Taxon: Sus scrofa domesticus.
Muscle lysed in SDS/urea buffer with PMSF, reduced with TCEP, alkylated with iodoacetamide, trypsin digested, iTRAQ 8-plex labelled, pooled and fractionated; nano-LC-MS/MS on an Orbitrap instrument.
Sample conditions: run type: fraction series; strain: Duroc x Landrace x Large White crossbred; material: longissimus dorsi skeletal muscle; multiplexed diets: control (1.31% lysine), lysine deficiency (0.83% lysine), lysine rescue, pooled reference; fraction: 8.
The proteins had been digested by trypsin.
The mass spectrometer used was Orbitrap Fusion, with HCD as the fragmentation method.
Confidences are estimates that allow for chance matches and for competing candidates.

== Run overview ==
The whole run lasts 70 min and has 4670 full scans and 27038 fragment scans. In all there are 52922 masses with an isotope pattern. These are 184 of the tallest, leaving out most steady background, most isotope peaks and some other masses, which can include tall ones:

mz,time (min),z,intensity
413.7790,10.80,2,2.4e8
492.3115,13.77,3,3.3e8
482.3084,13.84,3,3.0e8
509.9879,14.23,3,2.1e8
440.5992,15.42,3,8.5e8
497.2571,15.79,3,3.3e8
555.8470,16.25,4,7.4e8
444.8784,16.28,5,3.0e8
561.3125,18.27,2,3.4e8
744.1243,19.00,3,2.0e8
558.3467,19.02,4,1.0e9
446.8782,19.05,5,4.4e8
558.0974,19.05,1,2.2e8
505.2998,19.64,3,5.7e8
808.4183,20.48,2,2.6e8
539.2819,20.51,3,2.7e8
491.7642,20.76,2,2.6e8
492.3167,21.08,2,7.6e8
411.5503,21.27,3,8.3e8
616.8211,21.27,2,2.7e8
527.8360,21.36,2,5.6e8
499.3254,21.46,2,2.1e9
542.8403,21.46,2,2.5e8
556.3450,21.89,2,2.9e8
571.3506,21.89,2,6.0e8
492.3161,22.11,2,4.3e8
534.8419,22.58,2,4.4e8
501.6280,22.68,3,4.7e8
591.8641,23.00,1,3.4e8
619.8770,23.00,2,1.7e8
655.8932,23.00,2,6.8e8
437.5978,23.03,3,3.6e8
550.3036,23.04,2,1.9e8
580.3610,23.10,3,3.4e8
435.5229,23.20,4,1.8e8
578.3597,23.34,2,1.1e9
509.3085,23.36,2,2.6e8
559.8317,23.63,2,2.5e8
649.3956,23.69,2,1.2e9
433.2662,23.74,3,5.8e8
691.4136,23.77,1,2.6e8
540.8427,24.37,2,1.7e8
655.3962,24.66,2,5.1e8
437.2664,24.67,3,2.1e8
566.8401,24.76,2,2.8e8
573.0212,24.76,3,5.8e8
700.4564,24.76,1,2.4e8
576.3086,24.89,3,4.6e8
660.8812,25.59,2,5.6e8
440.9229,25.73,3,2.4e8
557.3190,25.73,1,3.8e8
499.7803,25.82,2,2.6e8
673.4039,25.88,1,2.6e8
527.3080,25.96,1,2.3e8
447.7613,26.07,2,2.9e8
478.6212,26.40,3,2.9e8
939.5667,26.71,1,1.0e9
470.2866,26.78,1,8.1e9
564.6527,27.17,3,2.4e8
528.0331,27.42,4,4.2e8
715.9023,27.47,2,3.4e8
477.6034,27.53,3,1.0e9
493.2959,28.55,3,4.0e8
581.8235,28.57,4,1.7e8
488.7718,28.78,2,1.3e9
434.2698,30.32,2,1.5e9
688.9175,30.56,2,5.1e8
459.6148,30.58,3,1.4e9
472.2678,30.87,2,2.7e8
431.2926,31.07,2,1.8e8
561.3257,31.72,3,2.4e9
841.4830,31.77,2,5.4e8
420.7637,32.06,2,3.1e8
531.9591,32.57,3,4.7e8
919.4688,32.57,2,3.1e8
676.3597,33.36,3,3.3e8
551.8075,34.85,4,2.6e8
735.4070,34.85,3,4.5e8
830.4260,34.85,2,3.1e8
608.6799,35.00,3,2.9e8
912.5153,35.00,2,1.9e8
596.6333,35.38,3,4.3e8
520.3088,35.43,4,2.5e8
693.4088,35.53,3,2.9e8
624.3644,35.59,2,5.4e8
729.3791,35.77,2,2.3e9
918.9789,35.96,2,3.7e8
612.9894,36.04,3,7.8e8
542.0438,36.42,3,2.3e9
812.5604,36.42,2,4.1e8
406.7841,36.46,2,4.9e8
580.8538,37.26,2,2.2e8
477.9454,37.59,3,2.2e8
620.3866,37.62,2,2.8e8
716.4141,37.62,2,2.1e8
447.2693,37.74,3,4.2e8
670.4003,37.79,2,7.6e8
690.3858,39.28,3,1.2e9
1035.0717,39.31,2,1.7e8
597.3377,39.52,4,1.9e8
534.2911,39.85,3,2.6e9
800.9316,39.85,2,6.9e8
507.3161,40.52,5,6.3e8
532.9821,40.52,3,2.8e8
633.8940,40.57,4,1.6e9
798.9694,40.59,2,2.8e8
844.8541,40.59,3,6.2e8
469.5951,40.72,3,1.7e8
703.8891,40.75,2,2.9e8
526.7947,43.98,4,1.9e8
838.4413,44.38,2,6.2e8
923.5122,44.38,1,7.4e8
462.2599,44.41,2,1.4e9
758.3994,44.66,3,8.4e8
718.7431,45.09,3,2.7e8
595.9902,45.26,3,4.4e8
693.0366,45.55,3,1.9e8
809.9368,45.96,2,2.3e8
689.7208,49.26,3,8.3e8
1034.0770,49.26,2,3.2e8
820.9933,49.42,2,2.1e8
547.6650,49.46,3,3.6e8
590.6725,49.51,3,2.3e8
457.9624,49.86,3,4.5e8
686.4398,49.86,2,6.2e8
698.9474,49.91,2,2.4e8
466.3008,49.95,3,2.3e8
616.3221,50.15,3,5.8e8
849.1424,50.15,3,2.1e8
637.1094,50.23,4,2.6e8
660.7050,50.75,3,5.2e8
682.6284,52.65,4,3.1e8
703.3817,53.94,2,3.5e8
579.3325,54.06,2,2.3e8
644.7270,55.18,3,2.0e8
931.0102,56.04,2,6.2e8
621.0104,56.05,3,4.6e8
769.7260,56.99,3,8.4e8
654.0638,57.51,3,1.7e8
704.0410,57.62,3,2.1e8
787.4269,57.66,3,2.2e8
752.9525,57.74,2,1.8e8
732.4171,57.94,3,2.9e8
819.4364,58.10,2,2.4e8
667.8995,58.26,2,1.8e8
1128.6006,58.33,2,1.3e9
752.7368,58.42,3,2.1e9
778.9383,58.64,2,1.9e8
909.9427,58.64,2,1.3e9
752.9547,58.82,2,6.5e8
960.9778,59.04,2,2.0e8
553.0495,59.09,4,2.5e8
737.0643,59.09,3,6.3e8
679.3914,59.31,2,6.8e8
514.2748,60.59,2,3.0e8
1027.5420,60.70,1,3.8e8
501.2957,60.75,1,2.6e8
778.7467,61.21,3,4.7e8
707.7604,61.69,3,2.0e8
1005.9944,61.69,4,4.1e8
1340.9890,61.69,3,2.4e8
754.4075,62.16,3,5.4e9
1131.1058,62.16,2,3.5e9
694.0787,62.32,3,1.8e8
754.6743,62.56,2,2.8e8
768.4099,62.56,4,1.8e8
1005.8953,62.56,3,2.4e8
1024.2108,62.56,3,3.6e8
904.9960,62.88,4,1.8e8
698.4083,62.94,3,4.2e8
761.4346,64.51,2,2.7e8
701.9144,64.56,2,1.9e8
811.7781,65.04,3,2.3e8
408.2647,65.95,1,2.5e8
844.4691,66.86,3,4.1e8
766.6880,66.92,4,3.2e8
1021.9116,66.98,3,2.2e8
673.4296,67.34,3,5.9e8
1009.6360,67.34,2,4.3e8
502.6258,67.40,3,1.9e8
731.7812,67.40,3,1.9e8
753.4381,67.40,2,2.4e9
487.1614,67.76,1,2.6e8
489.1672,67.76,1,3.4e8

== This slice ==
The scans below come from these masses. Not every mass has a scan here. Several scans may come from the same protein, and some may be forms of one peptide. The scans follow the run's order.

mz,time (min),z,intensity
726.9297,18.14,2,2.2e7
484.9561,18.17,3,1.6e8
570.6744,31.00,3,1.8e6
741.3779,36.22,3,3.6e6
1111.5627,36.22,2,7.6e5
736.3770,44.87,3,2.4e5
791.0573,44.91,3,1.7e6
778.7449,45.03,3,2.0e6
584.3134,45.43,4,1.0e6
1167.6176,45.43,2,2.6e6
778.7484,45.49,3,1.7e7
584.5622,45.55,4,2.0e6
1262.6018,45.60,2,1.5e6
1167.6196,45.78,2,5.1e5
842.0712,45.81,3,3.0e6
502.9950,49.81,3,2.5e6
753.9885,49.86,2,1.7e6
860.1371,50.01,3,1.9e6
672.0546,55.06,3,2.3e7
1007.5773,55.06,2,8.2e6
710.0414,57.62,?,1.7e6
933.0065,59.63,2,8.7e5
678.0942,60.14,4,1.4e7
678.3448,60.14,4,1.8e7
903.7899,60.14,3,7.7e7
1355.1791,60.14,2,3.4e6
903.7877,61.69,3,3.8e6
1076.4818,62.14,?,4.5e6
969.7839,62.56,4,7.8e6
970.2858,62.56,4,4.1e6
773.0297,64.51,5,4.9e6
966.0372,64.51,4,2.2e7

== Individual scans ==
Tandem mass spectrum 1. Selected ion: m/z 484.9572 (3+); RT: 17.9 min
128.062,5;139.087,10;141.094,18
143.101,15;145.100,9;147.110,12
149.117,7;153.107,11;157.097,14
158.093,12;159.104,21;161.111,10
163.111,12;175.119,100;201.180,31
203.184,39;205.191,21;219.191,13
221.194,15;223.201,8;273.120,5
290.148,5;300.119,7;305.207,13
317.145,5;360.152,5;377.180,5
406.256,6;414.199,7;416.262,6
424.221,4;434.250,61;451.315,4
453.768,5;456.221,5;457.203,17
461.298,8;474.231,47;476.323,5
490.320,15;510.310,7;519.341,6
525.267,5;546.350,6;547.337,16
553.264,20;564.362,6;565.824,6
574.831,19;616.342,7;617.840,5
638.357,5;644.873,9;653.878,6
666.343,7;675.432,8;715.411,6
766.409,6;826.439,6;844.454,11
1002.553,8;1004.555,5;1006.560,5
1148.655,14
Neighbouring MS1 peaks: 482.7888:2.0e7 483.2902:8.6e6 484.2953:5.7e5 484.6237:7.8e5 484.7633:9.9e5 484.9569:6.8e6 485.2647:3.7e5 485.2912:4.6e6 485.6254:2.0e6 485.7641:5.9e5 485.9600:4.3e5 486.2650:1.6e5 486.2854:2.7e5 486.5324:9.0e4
Ion assignments:
175.12  y1+
290.15  y2+
377.18  y3+
474.23  y4+
453.77  y5++
510.31  y6++
434.25  b1+
547.34  b2+
490.32  b3++
158.09  y1-NH3+
273.12  y2-NH3+
360.15  y3-NH3+
456.22  y4-H2O+
457.20  y4-NH3+
406.26  a1+
519.34  a2+
300.12  PSD internal
Leading candidate: (+304.21)-EIK(+304.21)PSDR 0.99

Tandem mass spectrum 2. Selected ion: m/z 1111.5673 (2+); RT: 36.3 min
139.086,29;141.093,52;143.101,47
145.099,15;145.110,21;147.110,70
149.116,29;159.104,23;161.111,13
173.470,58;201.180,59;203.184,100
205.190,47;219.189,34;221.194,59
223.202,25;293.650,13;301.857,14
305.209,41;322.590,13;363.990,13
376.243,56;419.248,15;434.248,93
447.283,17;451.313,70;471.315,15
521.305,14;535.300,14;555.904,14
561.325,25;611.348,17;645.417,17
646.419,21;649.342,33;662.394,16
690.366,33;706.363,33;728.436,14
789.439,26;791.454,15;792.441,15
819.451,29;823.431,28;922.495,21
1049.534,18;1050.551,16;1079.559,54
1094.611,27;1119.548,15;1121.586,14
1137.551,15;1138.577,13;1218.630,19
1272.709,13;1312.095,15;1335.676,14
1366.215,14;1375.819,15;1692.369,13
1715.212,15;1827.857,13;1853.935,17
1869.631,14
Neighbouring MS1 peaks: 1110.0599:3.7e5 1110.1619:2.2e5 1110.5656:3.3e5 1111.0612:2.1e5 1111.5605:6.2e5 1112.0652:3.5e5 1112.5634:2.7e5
Ion assignments:
451.31  y1+
611.35  y2+
434.25  b1+
535.30  b2+
649.34  b3+
706.36  b4+
819.45  b5+
1050.55  b8+
1137.55  b9+
1335.68  b11+
922.50  y5-CH4SO+
1119.55  b9-H2O+
1218.63  b10-H2O+
791.45  a5+
1079.56  precursor-CH4SO++
305.21  intact tag
Leading candidate: (+304.21)-ETNGLSGSSVVM(+15.99)EC(+57.02)K(+304.21) 0.99

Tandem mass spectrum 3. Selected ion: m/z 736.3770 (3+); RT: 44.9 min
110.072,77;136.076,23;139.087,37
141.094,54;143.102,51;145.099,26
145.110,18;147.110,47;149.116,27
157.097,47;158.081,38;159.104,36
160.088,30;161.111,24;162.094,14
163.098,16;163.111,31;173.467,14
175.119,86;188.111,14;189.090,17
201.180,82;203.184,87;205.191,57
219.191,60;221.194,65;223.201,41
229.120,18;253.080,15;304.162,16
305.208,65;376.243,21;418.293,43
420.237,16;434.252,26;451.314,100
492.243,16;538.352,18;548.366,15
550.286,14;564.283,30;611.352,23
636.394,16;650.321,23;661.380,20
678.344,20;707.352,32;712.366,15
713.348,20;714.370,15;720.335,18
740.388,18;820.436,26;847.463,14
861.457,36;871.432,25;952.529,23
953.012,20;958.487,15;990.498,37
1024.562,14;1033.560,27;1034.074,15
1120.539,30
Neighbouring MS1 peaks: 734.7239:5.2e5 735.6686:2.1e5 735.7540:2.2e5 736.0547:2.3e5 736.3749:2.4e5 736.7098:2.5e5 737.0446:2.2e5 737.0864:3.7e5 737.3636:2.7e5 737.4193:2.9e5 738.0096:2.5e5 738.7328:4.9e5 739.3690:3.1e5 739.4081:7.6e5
Compared with scan 2, the neutral mass is about 15.01 Da lighter. The peaks in common include scan 2's b1+, y1+ and y2+.
Ion assignments:
451.31  y1+
611.35  y2+
740.39  y3+
871.43  y4+
434.25  b1+
650.32  b3+
707.35  b4+
820.44  b5+
1120.54  b9-H2O+
Leading candidate: (+304.21)-ETN(+0.98)GLSGSSVVMEC(+57.02)K(+304.21) 0.85

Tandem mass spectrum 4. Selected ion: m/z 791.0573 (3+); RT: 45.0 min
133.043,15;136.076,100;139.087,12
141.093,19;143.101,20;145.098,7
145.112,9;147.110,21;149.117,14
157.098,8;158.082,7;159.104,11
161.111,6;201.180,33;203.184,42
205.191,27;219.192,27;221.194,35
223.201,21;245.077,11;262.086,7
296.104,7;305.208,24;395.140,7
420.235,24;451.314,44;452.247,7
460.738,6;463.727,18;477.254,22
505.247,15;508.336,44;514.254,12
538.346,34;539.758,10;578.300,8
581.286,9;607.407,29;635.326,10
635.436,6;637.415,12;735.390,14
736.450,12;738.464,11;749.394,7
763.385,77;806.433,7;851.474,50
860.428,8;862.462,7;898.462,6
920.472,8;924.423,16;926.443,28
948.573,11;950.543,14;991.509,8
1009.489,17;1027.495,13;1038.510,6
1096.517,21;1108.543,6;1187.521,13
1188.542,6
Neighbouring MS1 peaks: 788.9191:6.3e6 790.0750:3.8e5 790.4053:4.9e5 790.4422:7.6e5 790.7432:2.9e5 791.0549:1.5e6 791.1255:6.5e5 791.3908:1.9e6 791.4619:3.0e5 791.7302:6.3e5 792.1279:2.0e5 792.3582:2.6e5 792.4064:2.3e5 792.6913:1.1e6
Ion assignments:
451.31  y1+
508.34  y2+
607.41  y3+
736.45  y4+
851.47  y5+
950.54  y6+
477.25  b2+
578.30  b3+
635.33  b4+
763.39  b5+
926.44  b6+
1027.50  b7+
1187.52  b8+
1009.49  b7-H2O+
735.39  a5+
157.10  VG internal
245.08  N(+0.98)E internal
133.04  imm(C(cam))
136.08  imm(Y)
305.21  intact tag
Leading candidate: (+304.21)-GDTGQYTC(+57.02)YAVN(+0.98)EVGK(+304.21) 0.99

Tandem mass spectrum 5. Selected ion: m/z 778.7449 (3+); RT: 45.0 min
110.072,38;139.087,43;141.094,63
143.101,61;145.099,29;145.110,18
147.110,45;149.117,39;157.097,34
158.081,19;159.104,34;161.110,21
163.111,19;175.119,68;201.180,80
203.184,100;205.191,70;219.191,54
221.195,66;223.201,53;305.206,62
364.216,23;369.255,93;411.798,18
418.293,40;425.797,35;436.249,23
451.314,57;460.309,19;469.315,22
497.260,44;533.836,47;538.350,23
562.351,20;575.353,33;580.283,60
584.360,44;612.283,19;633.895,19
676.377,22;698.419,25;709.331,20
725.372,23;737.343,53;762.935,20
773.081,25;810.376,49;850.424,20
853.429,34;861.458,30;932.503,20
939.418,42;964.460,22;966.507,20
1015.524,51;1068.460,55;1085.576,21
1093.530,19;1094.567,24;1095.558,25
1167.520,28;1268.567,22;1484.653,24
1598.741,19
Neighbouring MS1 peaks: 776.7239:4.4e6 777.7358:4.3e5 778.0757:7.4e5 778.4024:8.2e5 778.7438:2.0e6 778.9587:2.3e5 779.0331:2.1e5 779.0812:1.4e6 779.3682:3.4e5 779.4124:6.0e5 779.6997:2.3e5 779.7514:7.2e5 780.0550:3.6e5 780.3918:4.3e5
Ion assignments:
175.12  y1+
580.28  y5+
709.33  y6+
810.38  y7+
939.42  y8+
1068.46  y9+
1167.52  y10+
1268.57  y11+
1484.65  y13+
369.26  b1++
425.80  b2++
469.32  b3++
533.84  b4++
584.36  b5++
633.90  b6++
698.42  b7++
762.94  b8++
460.31  b3-H2O++
575.35  b5-H2O++
773.08  precursor-NH3+++
Leading candidate: (+304.21)-K(+304.21)LSETVEETEGNSFR 0.99

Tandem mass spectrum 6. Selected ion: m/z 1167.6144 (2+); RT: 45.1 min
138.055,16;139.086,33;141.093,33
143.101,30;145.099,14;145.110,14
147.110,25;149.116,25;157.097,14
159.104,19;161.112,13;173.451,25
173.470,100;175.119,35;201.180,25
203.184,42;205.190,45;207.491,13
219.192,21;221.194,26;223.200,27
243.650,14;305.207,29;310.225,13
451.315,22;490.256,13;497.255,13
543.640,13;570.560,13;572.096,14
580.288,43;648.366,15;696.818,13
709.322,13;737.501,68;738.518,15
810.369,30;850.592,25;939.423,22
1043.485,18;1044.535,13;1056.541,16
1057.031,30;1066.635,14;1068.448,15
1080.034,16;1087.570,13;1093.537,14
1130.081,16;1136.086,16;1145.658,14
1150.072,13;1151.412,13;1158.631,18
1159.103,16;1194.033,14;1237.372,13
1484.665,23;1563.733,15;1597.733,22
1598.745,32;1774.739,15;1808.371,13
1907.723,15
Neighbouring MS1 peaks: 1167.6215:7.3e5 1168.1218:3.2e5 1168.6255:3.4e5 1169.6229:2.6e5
Same neutral mass as scan 5, at another charge and at about the same time. The peaks in common include scan 5's y1+, y5+, y6+, y7+, y8+, y9+ and y13+.
Ion assignments:
175.12  y1+
580.29  y5+
709.32  y6+
810.37  y7+
939.42  y8+
1068.45  y9+
1484.67  y13+
1597.73  y14+
737.50  b1+
850.59  b2+
1158.63  precursor-H2O++
1159.10  precursor-NH3++
1598.75  y14+ 13C
Leading candidate: (+304.21)-K(+304.21)LSETVEETEGNSFR 0.99

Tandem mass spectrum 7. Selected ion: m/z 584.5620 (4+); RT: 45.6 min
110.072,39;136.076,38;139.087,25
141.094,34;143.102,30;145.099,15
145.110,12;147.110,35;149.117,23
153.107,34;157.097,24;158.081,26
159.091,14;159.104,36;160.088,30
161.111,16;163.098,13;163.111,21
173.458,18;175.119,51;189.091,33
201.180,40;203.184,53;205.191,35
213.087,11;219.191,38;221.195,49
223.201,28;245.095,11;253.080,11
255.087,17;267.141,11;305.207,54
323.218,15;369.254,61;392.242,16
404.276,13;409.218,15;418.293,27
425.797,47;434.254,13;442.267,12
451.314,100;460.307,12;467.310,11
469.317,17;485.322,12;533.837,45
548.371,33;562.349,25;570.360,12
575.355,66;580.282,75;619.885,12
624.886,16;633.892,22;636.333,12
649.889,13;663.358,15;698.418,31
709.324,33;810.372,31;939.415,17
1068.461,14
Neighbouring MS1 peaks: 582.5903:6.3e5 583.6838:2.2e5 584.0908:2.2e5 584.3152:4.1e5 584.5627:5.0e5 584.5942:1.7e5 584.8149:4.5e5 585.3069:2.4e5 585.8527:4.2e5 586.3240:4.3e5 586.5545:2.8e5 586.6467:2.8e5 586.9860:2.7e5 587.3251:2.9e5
Ion assignments:
175.12  y1+
409.22  y3+
580.28  y5+
709.32  y6+
810.37  y7+
939.42  y8+
1068.46  y9+
369.25  b1++
425.80  b2++
469.32  b3++
533.84  b4++
633.89  b6++
698.42  b7++
460.31  b3-H2O++
575.36  b5-H2O++
624.89  b6-H2O++
Leading candidate: (+304.21)-K(+304.21)LSETVEETEGNSFR at M+1 0.99

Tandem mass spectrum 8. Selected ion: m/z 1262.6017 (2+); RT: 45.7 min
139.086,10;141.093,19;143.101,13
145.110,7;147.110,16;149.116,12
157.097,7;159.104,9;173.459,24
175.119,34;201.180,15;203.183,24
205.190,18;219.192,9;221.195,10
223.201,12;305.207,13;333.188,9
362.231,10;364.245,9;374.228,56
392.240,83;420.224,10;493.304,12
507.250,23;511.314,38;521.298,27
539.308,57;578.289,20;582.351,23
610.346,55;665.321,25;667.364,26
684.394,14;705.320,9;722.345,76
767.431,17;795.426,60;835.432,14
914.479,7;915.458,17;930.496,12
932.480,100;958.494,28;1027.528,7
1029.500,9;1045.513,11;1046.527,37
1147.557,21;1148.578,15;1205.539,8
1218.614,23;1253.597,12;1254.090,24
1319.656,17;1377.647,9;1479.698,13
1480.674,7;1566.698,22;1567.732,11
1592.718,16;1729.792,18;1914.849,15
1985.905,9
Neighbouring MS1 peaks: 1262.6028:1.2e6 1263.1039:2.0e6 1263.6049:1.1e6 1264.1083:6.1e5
Ion assignments:
175.12  y1+
333.19  y3+
420.22  y4+
507.25  y5+
578.29  y6+
665.32  y7+
722.35  y8+
835.43  y9+
932.48  y10+
1046.53  y11+
1147.56  y12+
1218.61  y13+
1319.66  y14+
1479.70  y15+
1566.70  y16+
1729.79  y17+
1914.85  y19+
1985.91  y20+
392.24  b1+
539.31  b2+
610.35  b3+
667.36  b4+
795.43  b5+
958.49  b6+
1045.51  b7+
1205.54  b8+
1377.65  b10+
1592.72  b12+
705.32  y8-NH3+
914.48  y10-H2O+
915.46  y10-NH3+
1029.50  y11-NH3+
521.30  b2-H2O+
1027.53  b7-H2O+
364.25  a1+
511.31  a2+
582.35  a3+
767.43  a5+
930.50  a6+
1253.60  precursor-H2O++
1254.09  precursor-NH3++
Leading candidate: (+304.21)-SFAGQYSC(+57.02)TATNPIGSASSSAR 0.99

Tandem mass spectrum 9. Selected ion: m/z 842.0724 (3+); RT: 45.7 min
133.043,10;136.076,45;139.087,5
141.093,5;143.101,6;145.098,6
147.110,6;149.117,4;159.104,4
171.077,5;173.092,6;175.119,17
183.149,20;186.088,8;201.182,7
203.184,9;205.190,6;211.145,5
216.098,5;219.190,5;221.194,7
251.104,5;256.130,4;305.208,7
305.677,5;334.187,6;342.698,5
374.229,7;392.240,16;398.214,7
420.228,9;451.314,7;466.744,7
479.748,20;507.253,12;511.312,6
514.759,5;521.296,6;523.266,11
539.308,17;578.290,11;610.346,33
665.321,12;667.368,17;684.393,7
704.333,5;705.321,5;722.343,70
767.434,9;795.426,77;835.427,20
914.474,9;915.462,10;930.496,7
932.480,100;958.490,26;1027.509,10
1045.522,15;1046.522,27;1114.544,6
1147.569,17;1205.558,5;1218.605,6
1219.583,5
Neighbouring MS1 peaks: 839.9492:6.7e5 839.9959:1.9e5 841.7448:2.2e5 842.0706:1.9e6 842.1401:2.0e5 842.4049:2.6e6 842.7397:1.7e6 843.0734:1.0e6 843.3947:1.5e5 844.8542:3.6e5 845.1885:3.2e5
The same neutral mass as scan 8, in a different charge state and at about the same time. Shared peaks include that scan's y6+, y7+, y8+, y9+, y10+, y11+, y12+ and y13+.
Ion assignments:
175.12  y1+
507.25  y5+
578.29  y6+
665.32  y7+
722.34  y8+
835.43  y9+
932.48  y10+
466.74  y10++
1046.52  y11+
1147.57  y12+
1218.61  y13+
392.24  b1+
539.31  b2+
610.35  b3+
667.37  b4+
795.43  b5+
958.49  b6+
1045.52  b7+
1205.56  b8+
704.33  y8-H2O+
705.32  y8-NH3+
914.47  y10-H2O+
915.46  y10-NH3+
514.76  y11-H2O++
521.30  b2-H2O+
1027.51  b7-H2O+
511.31  a2+
767.43  a5+
930.50  a6+
145.10  TA-CO internal
173.09  TA internal
183.15  PI-CO internal
186.09  GQ internal
211.15  PI internal
216.10  TN internal
251.10  YS internal
133.04  imm(C(cam))
136.08  imm(Y)
Leading candidate: (+304.21)-SFAGQYSC(+57.02)TATNPIGSASSSAR 0.99

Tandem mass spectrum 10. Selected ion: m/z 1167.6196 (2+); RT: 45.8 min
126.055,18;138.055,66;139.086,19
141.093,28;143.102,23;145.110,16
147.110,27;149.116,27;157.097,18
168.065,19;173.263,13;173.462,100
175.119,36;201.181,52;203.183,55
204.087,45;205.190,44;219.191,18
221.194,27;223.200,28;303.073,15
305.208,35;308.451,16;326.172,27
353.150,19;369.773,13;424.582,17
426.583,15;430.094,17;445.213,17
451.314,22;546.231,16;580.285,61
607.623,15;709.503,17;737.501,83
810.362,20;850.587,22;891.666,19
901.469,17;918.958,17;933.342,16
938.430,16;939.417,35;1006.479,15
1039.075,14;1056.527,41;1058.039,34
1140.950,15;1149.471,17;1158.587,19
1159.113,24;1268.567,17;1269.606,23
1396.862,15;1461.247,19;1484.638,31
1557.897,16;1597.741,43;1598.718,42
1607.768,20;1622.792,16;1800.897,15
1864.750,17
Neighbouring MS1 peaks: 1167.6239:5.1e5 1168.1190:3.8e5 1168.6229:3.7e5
The same precursor as scan 6. The peaks in common include scan 6's b1+, b2+, y1+, y5+, y7+, y8+, y13+ and y14+.
Ion assignments:
175.12  y1+
580.29  y5+
810.36  y7+
939.42  y8+
1268.57  y11+
1484.64  y13+
1597.74  y14+
737.50  b1+
850.59  b2+
709.50  a1+
1159.11  precursor-NH3++
305.21  intact tag
Leading candidate: (+304.21)-K(+304.21)LSETVEETEGNSFR 0.99

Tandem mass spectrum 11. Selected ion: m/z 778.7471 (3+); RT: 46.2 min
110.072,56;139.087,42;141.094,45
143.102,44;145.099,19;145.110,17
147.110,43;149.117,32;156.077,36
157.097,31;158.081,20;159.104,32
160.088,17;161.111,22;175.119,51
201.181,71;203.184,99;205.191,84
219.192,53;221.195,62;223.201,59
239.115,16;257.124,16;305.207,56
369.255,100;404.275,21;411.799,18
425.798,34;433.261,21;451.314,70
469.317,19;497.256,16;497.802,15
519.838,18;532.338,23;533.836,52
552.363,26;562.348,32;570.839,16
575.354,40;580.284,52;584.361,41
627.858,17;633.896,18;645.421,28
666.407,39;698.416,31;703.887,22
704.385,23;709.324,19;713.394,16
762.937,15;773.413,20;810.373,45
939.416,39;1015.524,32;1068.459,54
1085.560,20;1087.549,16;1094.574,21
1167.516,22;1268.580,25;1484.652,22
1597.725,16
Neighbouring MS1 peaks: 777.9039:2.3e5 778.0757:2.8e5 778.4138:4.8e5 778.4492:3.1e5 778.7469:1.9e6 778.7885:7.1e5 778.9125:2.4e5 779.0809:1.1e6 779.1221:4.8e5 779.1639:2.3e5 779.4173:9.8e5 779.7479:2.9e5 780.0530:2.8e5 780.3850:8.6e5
Same neutral mass as scan 10, at another charge and at about the same time. Recurring here: that scan's y1+, y5+, y7+, y8+, y11+, y13+ and y14+.
Ion assignments:
175.12  y1+
580.28  y5+
709.32  y6+
810.37  y7+
939.42  y8+
1068.46  y9+
1167.52  y10+
1268.58  y11+
1484.65  y13+
1597.73  y14+
369.26  b1++
425.80  b2++
469.32  b3++
533.84  b4++
584.36  b5++
633.90  b6++
698.42  b7++
762.94  b8++
575.35  b5-H2O++
Leading candidate: (+304.21)-K(+304.21)LSETVEETEGNSFR 0.99

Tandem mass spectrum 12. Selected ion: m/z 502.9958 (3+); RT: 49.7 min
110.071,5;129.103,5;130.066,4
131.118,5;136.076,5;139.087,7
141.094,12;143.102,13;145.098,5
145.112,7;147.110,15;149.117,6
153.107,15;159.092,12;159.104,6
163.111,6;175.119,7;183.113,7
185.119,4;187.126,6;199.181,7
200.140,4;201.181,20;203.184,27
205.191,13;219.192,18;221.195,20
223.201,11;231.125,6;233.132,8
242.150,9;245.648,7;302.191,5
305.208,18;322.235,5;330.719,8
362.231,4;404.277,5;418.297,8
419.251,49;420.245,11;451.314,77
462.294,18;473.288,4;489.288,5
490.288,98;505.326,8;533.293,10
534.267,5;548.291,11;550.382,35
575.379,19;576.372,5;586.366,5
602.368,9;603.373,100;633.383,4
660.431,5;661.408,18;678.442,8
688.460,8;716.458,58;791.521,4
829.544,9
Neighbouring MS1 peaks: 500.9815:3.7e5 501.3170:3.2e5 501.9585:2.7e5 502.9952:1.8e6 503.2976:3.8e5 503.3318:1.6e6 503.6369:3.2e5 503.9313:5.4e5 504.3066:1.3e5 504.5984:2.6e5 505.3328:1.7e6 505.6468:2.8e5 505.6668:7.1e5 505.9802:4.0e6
Ion assignments:
451.31  y1+
550.38  y2+
678.44  y3+
791.52  y4+
419.25  b1+
490.29  b2+
603.37  b3+
716.46  b4+
829.54  b5+
660.43  y3-H2O+
661.41  y3-NH3+
462.29  a2+
575.38  a3+
688.46  a4+
242.15  LQ internal
305.21  intact tag
Leading candidate: (+304.21)-NALLLQVK(+304.21) 0.99

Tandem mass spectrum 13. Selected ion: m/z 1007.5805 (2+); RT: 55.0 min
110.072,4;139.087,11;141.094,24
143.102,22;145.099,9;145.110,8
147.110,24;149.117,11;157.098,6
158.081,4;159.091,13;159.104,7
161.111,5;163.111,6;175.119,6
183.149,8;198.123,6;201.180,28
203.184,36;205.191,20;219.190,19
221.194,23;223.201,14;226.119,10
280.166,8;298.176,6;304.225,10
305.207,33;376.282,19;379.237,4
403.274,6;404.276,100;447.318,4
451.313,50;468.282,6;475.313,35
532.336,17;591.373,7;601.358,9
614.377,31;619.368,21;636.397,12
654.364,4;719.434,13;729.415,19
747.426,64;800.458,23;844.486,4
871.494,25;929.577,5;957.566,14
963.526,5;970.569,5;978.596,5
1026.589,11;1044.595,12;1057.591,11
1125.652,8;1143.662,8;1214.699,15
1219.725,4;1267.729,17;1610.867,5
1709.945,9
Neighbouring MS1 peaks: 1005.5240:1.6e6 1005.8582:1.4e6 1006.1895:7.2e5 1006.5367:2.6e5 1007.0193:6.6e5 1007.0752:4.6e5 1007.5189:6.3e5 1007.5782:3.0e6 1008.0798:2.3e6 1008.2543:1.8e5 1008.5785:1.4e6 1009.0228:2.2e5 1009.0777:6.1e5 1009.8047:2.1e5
Ion assignments:
451.31  y1+
614.38  y2+
800.46  y3+
871.49  y4+
970.57  y5+
1057.59  y6+
1267.73  y8+
1610.87  y12+
404.28  b1+
475.31  b2+
532.34  b3+
619.37  b4+
747.43  b5+
844.49  b6+
957.57  b7+
1044.60  b8+
1143.66  b9+
1214.70  b10+
601.36  b4-H2O+
729.42  b5-H2O+
1026.59  b8-H2O+
1125.65  b9-H2O+
376.28  a1+
447.32  a2+
591.37  a4+
719.43  a5+
198.12  QP-CO internal
226.12  QP internal
280.17  PIS-H2O internal
298.18  PIS internal
468.28  PISVA internal
159.09  imm(W)
Leading candidate: (+304.21)-VAGSQPISVAWYK(+304.21) 0.99

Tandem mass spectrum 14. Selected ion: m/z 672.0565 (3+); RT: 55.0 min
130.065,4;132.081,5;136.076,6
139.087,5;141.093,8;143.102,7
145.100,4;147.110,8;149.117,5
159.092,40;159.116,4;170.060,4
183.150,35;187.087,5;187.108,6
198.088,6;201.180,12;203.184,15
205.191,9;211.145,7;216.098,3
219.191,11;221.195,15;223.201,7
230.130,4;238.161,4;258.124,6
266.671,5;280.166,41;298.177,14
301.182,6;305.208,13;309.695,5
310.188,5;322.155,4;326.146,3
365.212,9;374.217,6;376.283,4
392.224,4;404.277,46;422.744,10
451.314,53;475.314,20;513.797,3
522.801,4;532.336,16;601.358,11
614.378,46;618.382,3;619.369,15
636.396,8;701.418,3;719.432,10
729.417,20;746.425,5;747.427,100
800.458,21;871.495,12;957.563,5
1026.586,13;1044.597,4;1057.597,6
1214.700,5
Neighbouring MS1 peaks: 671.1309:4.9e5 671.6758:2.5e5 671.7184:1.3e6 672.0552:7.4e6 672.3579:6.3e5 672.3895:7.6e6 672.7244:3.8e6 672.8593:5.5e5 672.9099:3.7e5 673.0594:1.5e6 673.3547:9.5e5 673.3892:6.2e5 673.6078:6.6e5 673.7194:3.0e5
Same neutral mass as scan 13, at another charge and at about the same time. The peaks in common include that scan's b7+, b8+, b10+, y1+, y2+, y3+, y4+ and y6+.
Ion assignments:
451.31  y1+
614.38  y2+
800.46  y3+
871.50  y4+
1057.60  y6+
404.28  b1+
475.31  b2+
532.34  b3+
619.37  b4+
747.43  b5+
957.56  b7+
1044.60  b8+
1214.70  b10+
392.22  y3-NH3++
601.36  b4-H2O+
729.42  b5-H2O+
1026.59  b8-H2O+
376.28  a1+
719.43  a5+
183.15  PI-CO internal
187.11  SV internal
198.09  SQ-H2O internal
211.15  PI internal
216.10  SQ internal
230.13  AW-CO internal
258.12  AW internal
280.17  PIS-H2O internal
298.18  PIS internal
136.08  imm(Y)
159.09  imm(W)
Leading candidate: (+304.21)-VAGSQPISVAWYK(+304.21) 0.99

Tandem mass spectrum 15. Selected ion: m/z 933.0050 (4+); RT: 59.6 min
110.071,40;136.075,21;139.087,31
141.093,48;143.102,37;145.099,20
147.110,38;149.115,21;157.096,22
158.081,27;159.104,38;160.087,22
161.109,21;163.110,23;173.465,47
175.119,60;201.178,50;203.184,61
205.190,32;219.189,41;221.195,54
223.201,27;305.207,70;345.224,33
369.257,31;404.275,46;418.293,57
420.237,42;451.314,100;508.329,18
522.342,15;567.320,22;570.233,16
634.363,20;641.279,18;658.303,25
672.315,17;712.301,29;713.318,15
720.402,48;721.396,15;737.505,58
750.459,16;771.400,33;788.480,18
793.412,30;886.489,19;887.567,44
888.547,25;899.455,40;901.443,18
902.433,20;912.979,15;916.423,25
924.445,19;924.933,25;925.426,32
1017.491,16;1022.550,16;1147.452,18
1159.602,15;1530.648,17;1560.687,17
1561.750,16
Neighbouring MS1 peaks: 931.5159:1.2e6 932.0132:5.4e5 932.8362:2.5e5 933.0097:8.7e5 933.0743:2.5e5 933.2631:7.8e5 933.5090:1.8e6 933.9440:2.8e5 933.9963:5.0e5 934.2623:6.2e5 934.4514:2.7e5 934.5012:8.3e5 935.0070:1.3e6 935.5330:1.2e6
Ion assignments:
175.12  y1+
658.30  y5+
771.40  y6+
899.46  y7+
1159.60  y9+
1561.75  y13+
737.51  b1+
369.26  b1++
641.28  y5-NH3+
110.07  imm(H)
Leading candidate: (+304.21)-K(+304.21)PPVFDQHLTPVTVSEGEFLQLSC(+57.02)HVR 0.90

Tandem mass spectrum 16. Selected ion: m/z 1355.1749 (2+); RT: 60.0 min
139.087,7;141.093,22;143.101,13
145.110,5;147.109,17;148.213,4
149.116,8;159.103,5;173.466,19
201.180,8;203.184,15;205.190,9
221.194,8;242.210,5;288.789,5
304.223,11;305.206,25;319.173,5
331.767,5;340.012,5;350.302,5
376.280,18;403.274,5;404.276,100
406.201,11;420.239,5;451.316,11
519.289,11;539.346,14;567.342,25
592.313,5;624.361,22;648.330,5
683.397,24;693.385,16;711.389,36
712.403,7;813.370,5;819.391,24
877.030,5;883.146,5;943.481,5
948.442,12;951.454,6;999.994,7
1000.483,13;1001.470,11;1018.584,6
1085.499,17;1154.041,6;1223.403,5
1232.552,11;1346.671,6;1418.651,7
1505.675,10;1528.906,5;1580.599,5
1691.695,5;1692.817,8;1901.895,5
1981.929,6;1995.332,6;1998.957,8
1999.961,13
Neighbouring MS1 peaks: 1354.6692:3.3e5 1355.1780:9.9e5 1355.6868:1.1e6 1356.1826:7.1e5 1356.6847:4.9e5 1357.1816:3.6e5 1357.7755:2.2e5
Ion assignments:
319.17  y3+
406.20  y4+
519.29  y5+
648.33  y6+
819.39  y8+
948.44  y9+
1085.50  y10+
1232.55  y11+
1418.65  y12+
1505.68  y13+
1901.90  y17+
951.45  y17++
1998.96  y18+
999.99  y18++
404.28  b1+
567.34  b2+
624.36  b3+
711.39  b4+
1018.58  b7+
1981.93  y18-NH3+
693.39  b4-H2O+
376.28  a1+
539.35  a2+
683.40  a4+
1346.67  precursor-NH3++
1999.96  y18+ 13C
Leading candidate: (+304.21)-VYGSPPISVSWFHEGNEISSGR 0.99

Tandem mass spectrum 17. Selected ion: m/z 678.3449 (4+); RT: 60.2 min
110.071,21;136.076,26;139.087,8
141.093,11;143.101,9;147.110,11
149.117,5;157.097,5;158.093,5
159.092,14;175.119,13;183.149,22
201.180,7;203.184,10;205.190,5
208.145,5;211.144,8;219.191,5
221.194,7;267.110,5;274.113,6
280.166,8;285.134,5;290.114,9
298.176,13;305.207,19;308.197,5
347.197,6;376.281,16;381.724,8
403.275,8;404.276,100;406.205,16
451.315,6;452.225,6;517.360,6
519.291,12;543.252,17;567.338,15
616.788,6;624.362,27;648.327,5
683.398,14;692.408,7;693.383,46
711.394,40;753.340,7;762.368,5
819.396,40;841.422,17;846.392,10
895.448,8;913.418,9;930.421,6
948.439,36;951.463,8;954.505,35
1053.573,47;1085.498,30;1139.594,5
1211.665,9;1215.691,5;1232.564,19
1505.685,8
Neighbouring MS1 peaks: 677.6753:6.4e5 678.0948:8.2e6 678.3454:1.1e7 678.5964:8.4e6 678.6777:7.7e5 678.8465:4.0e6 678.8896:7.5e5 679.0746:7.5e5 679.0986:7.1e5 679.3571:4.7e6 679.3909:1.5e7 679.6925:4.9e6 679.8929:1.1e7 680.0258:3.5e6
Ion assignments:
175.12  y1+
406.21  y4+
519.29  y5+
648.33  y6+
762.37  y7+
819.40  y8+
948.44  y9+
1085.50  y10+
543.25  y10++
1232.56  y11+
616.79  y11++
1505.69  y13+
753.34  y13++
846.39  y15++
951.46  y17++
404.28  b1+
567.34  b2+
624.36  b3+
711.39  b4+
158.09  y1-NH3+
930.42  y9-H2O+
693.38  b4-H2O+
376.28  a1+
683.40  a4+
183.15  PI-CO internal
211.14  PI internal
267.11  HE internal
280.17  PIS-H2O internal
285.13  FH internal
298.18  PIS internal
308.20  PPI internal
110.07  imm(H)
136.08  imm(Y)
159.09  imm(W)
Leading candidate: (+304.21)-VYGSPPISVSWFHEGNEISSGR at M+1 0.99

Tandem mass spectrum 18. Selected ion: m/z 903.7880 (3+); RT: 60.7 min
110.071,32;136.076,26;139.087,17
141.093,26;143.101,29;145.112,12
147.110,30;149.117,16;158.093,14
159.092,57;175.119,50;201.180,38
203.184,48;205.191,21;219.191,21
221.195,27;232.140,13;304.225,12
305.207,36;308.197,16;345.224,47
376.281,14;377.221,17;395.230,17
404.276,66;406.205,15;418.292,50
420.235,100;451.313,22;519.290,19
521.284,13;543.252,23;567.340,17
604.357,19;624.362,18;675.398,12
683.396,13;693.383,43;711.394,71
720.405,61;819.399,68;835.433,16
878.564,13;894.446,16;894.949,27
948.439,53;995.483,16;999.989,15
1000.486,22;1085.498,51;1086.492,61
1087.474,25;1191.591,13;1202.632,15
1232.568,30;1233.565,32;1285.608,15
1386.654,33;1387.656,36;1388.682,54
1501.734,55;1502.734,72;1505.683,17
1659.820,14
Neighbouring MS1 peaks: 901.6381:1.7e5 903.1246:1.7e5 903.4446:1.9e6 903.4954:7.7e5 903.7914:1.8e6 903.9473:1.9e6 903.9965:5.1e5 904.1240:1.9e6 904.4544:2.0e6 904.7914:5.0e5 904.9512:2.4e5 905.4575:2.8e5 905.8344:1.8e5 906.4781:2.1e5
The same neutral mass as scan 16, in a different charge state. Shared peaks include that scan's y4+, y5+, y8+, y9+, y10+, y11+, y13+ and y18++.
Ion assignments:
175.12  y1+
232.14  y2+
406.21  y4+
519.29  y5+
819.40  y8+
948.44  y9+
1085.50  y10+
543.25  y10++
1232.57  y11+
1505.68  y13+
999.99  y18++
567.34  b2+
624.36  b3+
711.39  b4+
158.09  y1-NH3+
693.38  b4-H2O+
308.20  PPI internal
395.23  SPPI internal
110.07  imm(H)
136.08  imm(Y)
159.09  imm(W)
1000.49  y18++ 13C
1233.57  y11+ 13C
Leading candidate: (+304.21)-VYGSPPISVSWFHEGNEISSGR 0.99

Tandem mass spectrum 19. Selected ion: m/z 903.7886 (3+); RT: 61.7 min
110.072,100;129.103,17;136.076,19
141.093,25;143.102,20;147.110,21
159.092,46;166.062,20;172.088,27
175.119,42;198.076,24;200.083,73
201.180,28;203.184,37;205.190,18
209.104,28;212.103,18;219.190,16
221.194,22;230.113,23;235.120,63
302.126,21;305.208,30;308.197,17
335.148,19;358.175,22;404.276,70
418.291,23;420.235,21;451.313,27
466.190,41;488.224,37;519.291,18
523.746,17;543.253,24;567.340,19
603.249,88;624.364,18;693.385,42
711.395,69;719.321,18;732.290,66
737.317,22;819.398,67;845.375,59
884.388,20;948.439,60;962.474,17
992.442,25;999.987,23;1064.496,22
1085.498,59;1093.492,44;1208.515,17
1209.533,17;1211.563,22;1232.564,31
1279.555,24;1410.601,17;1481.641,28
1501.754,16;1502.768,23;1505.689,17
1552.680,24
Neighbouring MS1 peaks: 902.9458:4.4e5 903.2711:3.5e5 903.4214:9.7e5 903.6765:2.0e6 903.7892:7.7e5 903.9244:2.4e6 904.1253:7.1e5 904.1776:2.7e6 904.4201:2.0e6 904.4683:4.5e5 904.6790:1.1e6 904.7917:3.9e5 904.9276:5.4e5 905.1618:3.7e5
Same precursor as scan 18. Recurring here: that scan's y5+, y8+, y9+, y10+, y10++, y11+, y13+ and y18++.
Ion assignments:
175.12  y1+
519.29  y5+
819.40  y8+
948.44  y9+
1085.50  y10+
543.25  y10++
1232.56  y11+
1505.69  y13+
999.99  y18++
404.28  b1+
567.34  b2+
624.36  b3+
711.40  b4+
693.39  b4-H2O+
308.20  PPI internal
110.07  imm(H)
136.08  imm(Y)
159.09  imm(W)
Leading candidate: (+304.21)-VYGSPPISVSWFHEGNEISSGR 0.99

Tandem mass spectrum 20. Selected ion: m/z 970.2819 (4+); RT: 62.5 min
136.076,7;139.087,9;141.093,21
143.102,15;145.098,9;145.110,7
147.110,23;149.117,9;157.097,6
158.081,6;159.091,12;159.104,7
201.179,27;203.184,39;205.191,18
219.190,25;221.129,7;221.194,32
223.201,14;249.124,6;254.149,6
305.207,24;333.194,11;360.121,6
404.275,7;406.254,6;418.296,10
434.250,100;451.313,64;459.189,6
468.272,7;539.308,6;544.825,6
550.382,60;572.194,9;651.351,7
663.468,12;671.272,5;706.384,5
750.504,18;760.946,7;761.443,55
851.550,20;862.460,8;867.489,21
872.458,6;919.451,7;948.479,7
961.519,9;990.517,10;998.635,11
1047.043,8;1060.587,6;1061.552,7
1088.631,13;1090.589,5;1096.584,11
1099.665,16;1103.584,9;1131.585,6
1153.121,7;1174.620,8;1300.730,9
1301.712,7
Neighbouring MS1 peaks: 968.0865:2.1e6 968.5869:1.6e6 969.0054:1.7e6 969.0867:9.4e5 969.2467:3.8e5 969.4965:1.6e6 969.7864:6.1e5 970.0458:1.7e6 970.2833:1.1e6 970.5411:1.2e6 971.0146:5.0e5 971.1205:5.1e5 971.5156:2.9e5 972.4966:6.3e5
Ion assignments:
451.31  y1+
550.38  y2+
663.47  y3+
750.50  y4+
851.55  y5+
998.64  y6+
1099.67  y7+
434.25  b1+
862.46  b5+
961.52  b6+
761.44  b8++
867.49  b10++
1047.04  b13++
1096.58  b14++
1153.12  b15++
406.25  a1+
221.13  TF-CO internal
249.12  TF internal
360.12  DPM(+15.99) internal
459.19  PM(+15.99)DV internal
671.27  PDPM(+15.99)DV internal
Leading candidate: (+304.21)-EPPSFVQK(+304.21)PDPM(+15.99)DVLTGTNVTFTSIVK(+304.21) at M+2 0.55; or (+304.21)-EPPSFVQK(+304.21)PDP(+15.99)MDVLTGTNVTFTSIVK(+304.21) at M+2 0.25; or (+304.21)-EPPSFVQK(+304.21)PDPM(+15.99)DVLTGTN(+0.98)VTFTSIVK(+304.21) at M+1 0.10

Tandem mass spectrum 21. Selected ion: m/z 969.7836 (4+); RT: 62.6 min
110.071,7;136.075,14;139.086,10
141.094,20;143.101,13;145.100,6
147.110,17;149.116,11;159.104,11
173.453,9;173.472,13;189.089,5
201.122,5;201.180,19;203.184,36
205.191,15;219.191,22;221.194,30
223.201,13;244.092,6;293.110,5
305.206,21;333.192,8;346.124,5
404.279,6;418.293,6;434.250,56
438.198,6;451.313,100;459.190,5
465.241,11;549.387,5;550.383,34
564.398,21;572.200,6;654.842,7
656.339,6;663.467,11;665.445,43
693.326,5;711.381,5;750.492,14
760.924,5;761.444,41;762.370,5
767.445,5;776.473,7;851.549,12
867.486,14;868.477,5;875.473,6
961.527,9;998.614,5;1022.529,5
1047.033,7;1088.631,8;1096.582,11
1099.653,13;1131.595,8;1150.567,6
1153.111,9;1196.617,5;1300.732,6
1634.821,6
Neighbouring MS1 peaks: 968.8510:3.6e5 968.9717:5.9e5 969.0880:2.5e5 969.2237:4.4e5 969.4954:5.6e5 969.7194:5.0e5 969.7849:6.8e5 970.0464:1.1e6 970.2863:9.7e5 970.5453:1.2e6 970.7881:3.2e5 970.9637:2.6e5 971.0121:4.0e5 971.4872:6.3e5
Ion assignments:
451.31  y1+
550.38  y2+
663.47  y3+
750.49  y4+
851.55  y5+
998.61  y6+
1099.65  y7+
434.25  b1+
961.53  b6+
761.44  b8++
867.49  b10++
1047.03  b13++
1096.58  b14++
1153.11  b15++
459.19  PM(+15.99)DV internal
572.20  PDPM(+15.99)D internal
656.34  PPSFVQ internal
Leading candidate: (+304.21)-EPPSFVQK(+304.21)PDPM(+15.99)DVLTGTNVTFTSIVK(+304.21) 0.99

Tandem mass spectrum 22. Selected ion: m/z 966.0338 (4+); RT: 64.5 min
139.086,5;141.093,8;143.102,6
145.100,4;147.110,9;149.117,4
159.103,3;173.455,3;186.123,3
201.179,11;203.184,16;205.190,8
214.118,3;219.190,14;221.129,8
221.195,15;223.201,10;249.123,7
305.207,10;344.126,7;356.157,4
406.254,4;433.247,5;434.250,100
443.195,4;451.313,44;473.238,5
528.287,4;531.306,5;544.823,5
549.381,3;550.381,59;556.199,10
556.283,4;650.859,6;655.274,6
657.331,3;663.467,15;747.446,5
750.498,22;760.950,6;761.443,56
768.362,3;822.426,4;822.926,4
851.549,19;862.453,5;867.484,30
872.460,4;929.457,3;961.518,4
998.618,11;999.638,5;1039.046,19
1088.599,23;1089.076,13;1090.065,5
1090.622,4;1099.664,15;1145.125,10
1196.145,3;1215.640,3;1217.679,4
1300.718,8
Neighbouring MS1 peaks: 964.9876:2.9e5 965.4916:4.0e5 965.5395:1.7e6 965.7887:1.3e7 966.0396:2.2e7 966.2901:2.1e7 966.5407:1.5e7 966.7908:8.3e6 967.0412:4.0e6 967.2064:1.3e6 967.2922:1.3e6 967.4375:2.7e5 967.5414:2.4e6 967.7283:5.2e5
Ion assignments:
451.31  y1+
550.38  y2+
663.47  y3+
750.50  y4+
851.55  y5+
998.62  y6+
1099.66  y7+
434.25  b1+
531.31  b2+
862.45  b5+
961.52  b6+
761.44  b8++
867.48  b10++
1039.05  b13++
1088.60  b14++
1145.13  b15++
1215.64  b17-NH3++
406.25  a1+
186.12  NV-CO internal
214.12  NV internal
221.13  TF-CO internal
249.12  TF internal
344.13  DPM internal
443.20  PMDV internal
655.27  PDPMDV internal
Leading candidate: (+304.21)-EPPSFVQK(+304.21)PDPMDVLTGTNVTFTSIVK(+304.21) at M+1 0.90; or (+304.21)-EPPSFVQK(+304.21)PDPMDVLTGTN(+0.98)VTFTSIVK(+304.21) 0.10

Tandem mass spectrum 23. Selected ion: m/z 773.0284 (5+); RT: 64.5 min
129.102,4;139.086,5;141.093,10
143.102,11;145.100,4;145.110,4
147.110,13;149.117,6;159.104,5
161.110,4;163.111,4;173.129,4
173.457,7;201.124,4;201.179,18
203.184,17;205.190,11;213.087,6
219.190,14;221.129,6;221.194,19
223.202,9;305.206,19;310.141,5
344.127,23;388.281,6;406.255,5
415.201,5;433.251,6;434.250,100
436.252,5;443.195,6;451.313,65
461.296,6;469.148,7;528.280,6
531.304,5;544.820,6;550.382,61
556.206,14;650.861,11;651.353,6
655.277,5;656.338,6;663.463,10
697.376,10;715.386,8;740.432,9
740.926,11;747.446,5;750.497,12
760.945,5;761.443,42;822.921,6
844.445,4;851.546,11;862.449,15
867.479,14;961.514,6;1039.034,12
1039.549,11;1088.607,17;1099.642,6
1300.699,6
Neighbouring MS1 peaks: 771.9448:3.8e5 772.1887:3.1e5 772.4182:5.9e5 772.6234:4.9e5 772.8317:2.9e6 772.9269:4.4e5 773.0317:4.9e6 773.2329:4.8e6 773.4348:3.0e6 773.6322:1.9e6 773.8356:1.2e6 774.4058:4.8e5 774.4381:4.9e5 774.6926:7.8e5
Ion assignments:
451.31  y1+
550.38  y2+
663.46  y3+
750.50  y4+
851.55  y5+
1099.64  y7+
434.25  b1+
531.30  b2+
715.39  b4+
862.45  b5+
961.51  b6+
761.44  b8++
867.48  b10++
1039.03  b13++
697.38  b4-H2O+
844.45  b5-H2O+
406.26  a1+
213.09  PD internal
528.28  PPSFV internal
656.34  PPSFVQ internal
Leading candidate: (+304.21)-EPPSFVQK(+304.21)PDPMDVLTGTNVTFTSIVK(+304.21) at M+1 0.85; or (+304.21)-EPPSFVQK(+304.21)PDPMDVLTGTN(+0.98)VTFTSIVK(+304.21) 0.10

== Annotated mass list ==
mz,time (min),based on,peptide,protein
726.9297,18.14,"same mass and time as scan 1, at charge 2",(+304.21)-EIK(+304.21)PSDR,Titin (A0A480SN35)
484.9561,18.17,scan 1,(+304.21)-EIK(+304.21)PSDR,Titin (A0A480SN35)
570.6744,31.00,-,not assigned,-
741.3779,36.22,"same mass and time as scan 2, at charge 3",(+304.21)-ETNGLSGSSVVM(+15.99)EC(+57.02)K(+304.21),Titin (A0A480SN35)
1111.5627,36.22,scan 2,(+304.21)-ETNGLSGSSVVM(+15.99)EC(+57.02)K(+304.21),Titin (A0A480SN35)
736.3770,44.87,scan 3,(+304.21)-ETN(+0.98)GLSGSSVVMEC(+57.02)K(+304.21),Titin (A0A480SN35)
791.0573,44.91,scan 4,(+304.21)-GDTGQYTC(+57.02)YAVN(+0.98)EVGK(+304.21),Titin (A0A480SN35)
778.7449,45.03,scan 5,(+304.21)-K(+304.21)LSETVEETEGNSFR,Titin (A0A480SN35)
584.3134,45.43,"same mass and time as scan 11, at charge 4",(+304.21)-K(+304.21)LSETVEETEGNSFR,Titin (A0A480SN35)
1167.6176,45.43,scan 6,(+304.21)-K(+304.21)LSETVEETEGNSFR,Titin (A0A480SN35)
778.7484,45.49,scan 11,(+304.21)-K(+304.21)LSETVEETEGNSFR,Titin (A0A480SN35)
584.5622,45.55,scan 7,(+304.21)-K(+304.21)LSETVEETEGNSFR at M+1,Titin (A0A480SN35)
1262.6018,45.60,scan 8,(+304.21)-SFAGQYSC(+57.02)TATNPIGSASSSAR,Titin (A0A480SN35)
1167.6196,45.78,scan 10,(+304.21)-K(+304.21)LSETVEETEGNSFR,Titin (A0A480SN35)
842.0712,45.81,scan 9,(+304.21)-SFAGQYSC(+57.02)TATNPIGSASSSAR,Titin (A0A480SN35)
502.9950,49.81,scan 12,(+304.21)-NALLLQVK(+304.21),Titin (A0A480SN35)
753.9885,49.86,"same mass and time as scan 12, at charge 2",(+304.21)-NALLLQVK(+304.21),Titin (A0A480SN35)
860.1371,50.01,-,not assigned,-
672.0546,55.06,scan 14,(+304.21)-VAGSQPISVAWYK(+304.21),Titin (A0A480SN35)
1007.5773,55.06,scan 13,(+304.21)-VAGSQPISVAWYK(+304.21),Titin (A0A480SN35)
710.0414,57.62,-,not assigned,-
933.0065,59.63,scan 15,(+304.21)-K(+304.21)PPVFDQHLTPVTVSEGEFLQLSC(+57.02)HVR,Titin (A0A480SN35)
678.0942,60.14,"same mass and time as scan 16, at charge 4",(+304.21)-VYGSPPISVSWFHEGNEISSGR,Titin (A0A480SN35)
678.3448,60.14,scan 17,(+304.21)-VYGSPPISVSWFHEGNEISSGR at M+1,Titin (A0A480SN35)
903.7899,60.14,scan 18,(+304.21)-VYGSPPISVSWFHEGNEISSGR,Titin (A0A480SN35)
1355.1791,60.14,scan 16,(+304.21)-VYGSPPISVSWFHEGNEISSGR,Titin (A0A480SN35)
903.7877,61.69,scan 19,(+304.21)-VYGSPPISVSWFHEGNEISSGR,Titin (A0A480SN35)
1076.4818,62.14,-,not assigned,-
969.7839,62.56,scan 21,(+304.21)-EPPSFVQK(+304.21)PDPM(+15.99)DVLTGTNVTFTSIVK(+304.21),Titin (A0A480SN35)
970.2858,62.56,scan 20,(+304.21)-EPPSFVQK(+304.21)PDPM(+15.99)DVLTGTNVTFTSIVK(+304.21) at M+2 (modification uncertain),Titin (A0A480SN35)
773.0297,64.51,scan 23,(+304.21)-EPPSFVQK(+304.21)PDPMDVLTGTNVTFTSIVK(+304.21) at M+1,Titin (A0A480SN35)
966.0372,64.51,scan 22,(+304.21)-EPPSFVQK(+304.21)PDPMDVLTGTNVTFTSIVK(+304.21) at M+1,Titin (A0A480SN35)

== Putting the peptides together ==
- Scans 1, 2, 3, 4, 5, 6, 7, 8, 9, 10, 11, 12, 13, 14, 15, 16, 17, 18, 19, 20, 21, 22 and 23: 10 peptides of Titin (A0A480SN35). These scans cover residues 3157-3193, 3240-3266, 3589-3610, 3685-3700, 3721-3735, 3740-3752, 3770-3777, 3811-3837 and 3852-3858 of its 28113 residues.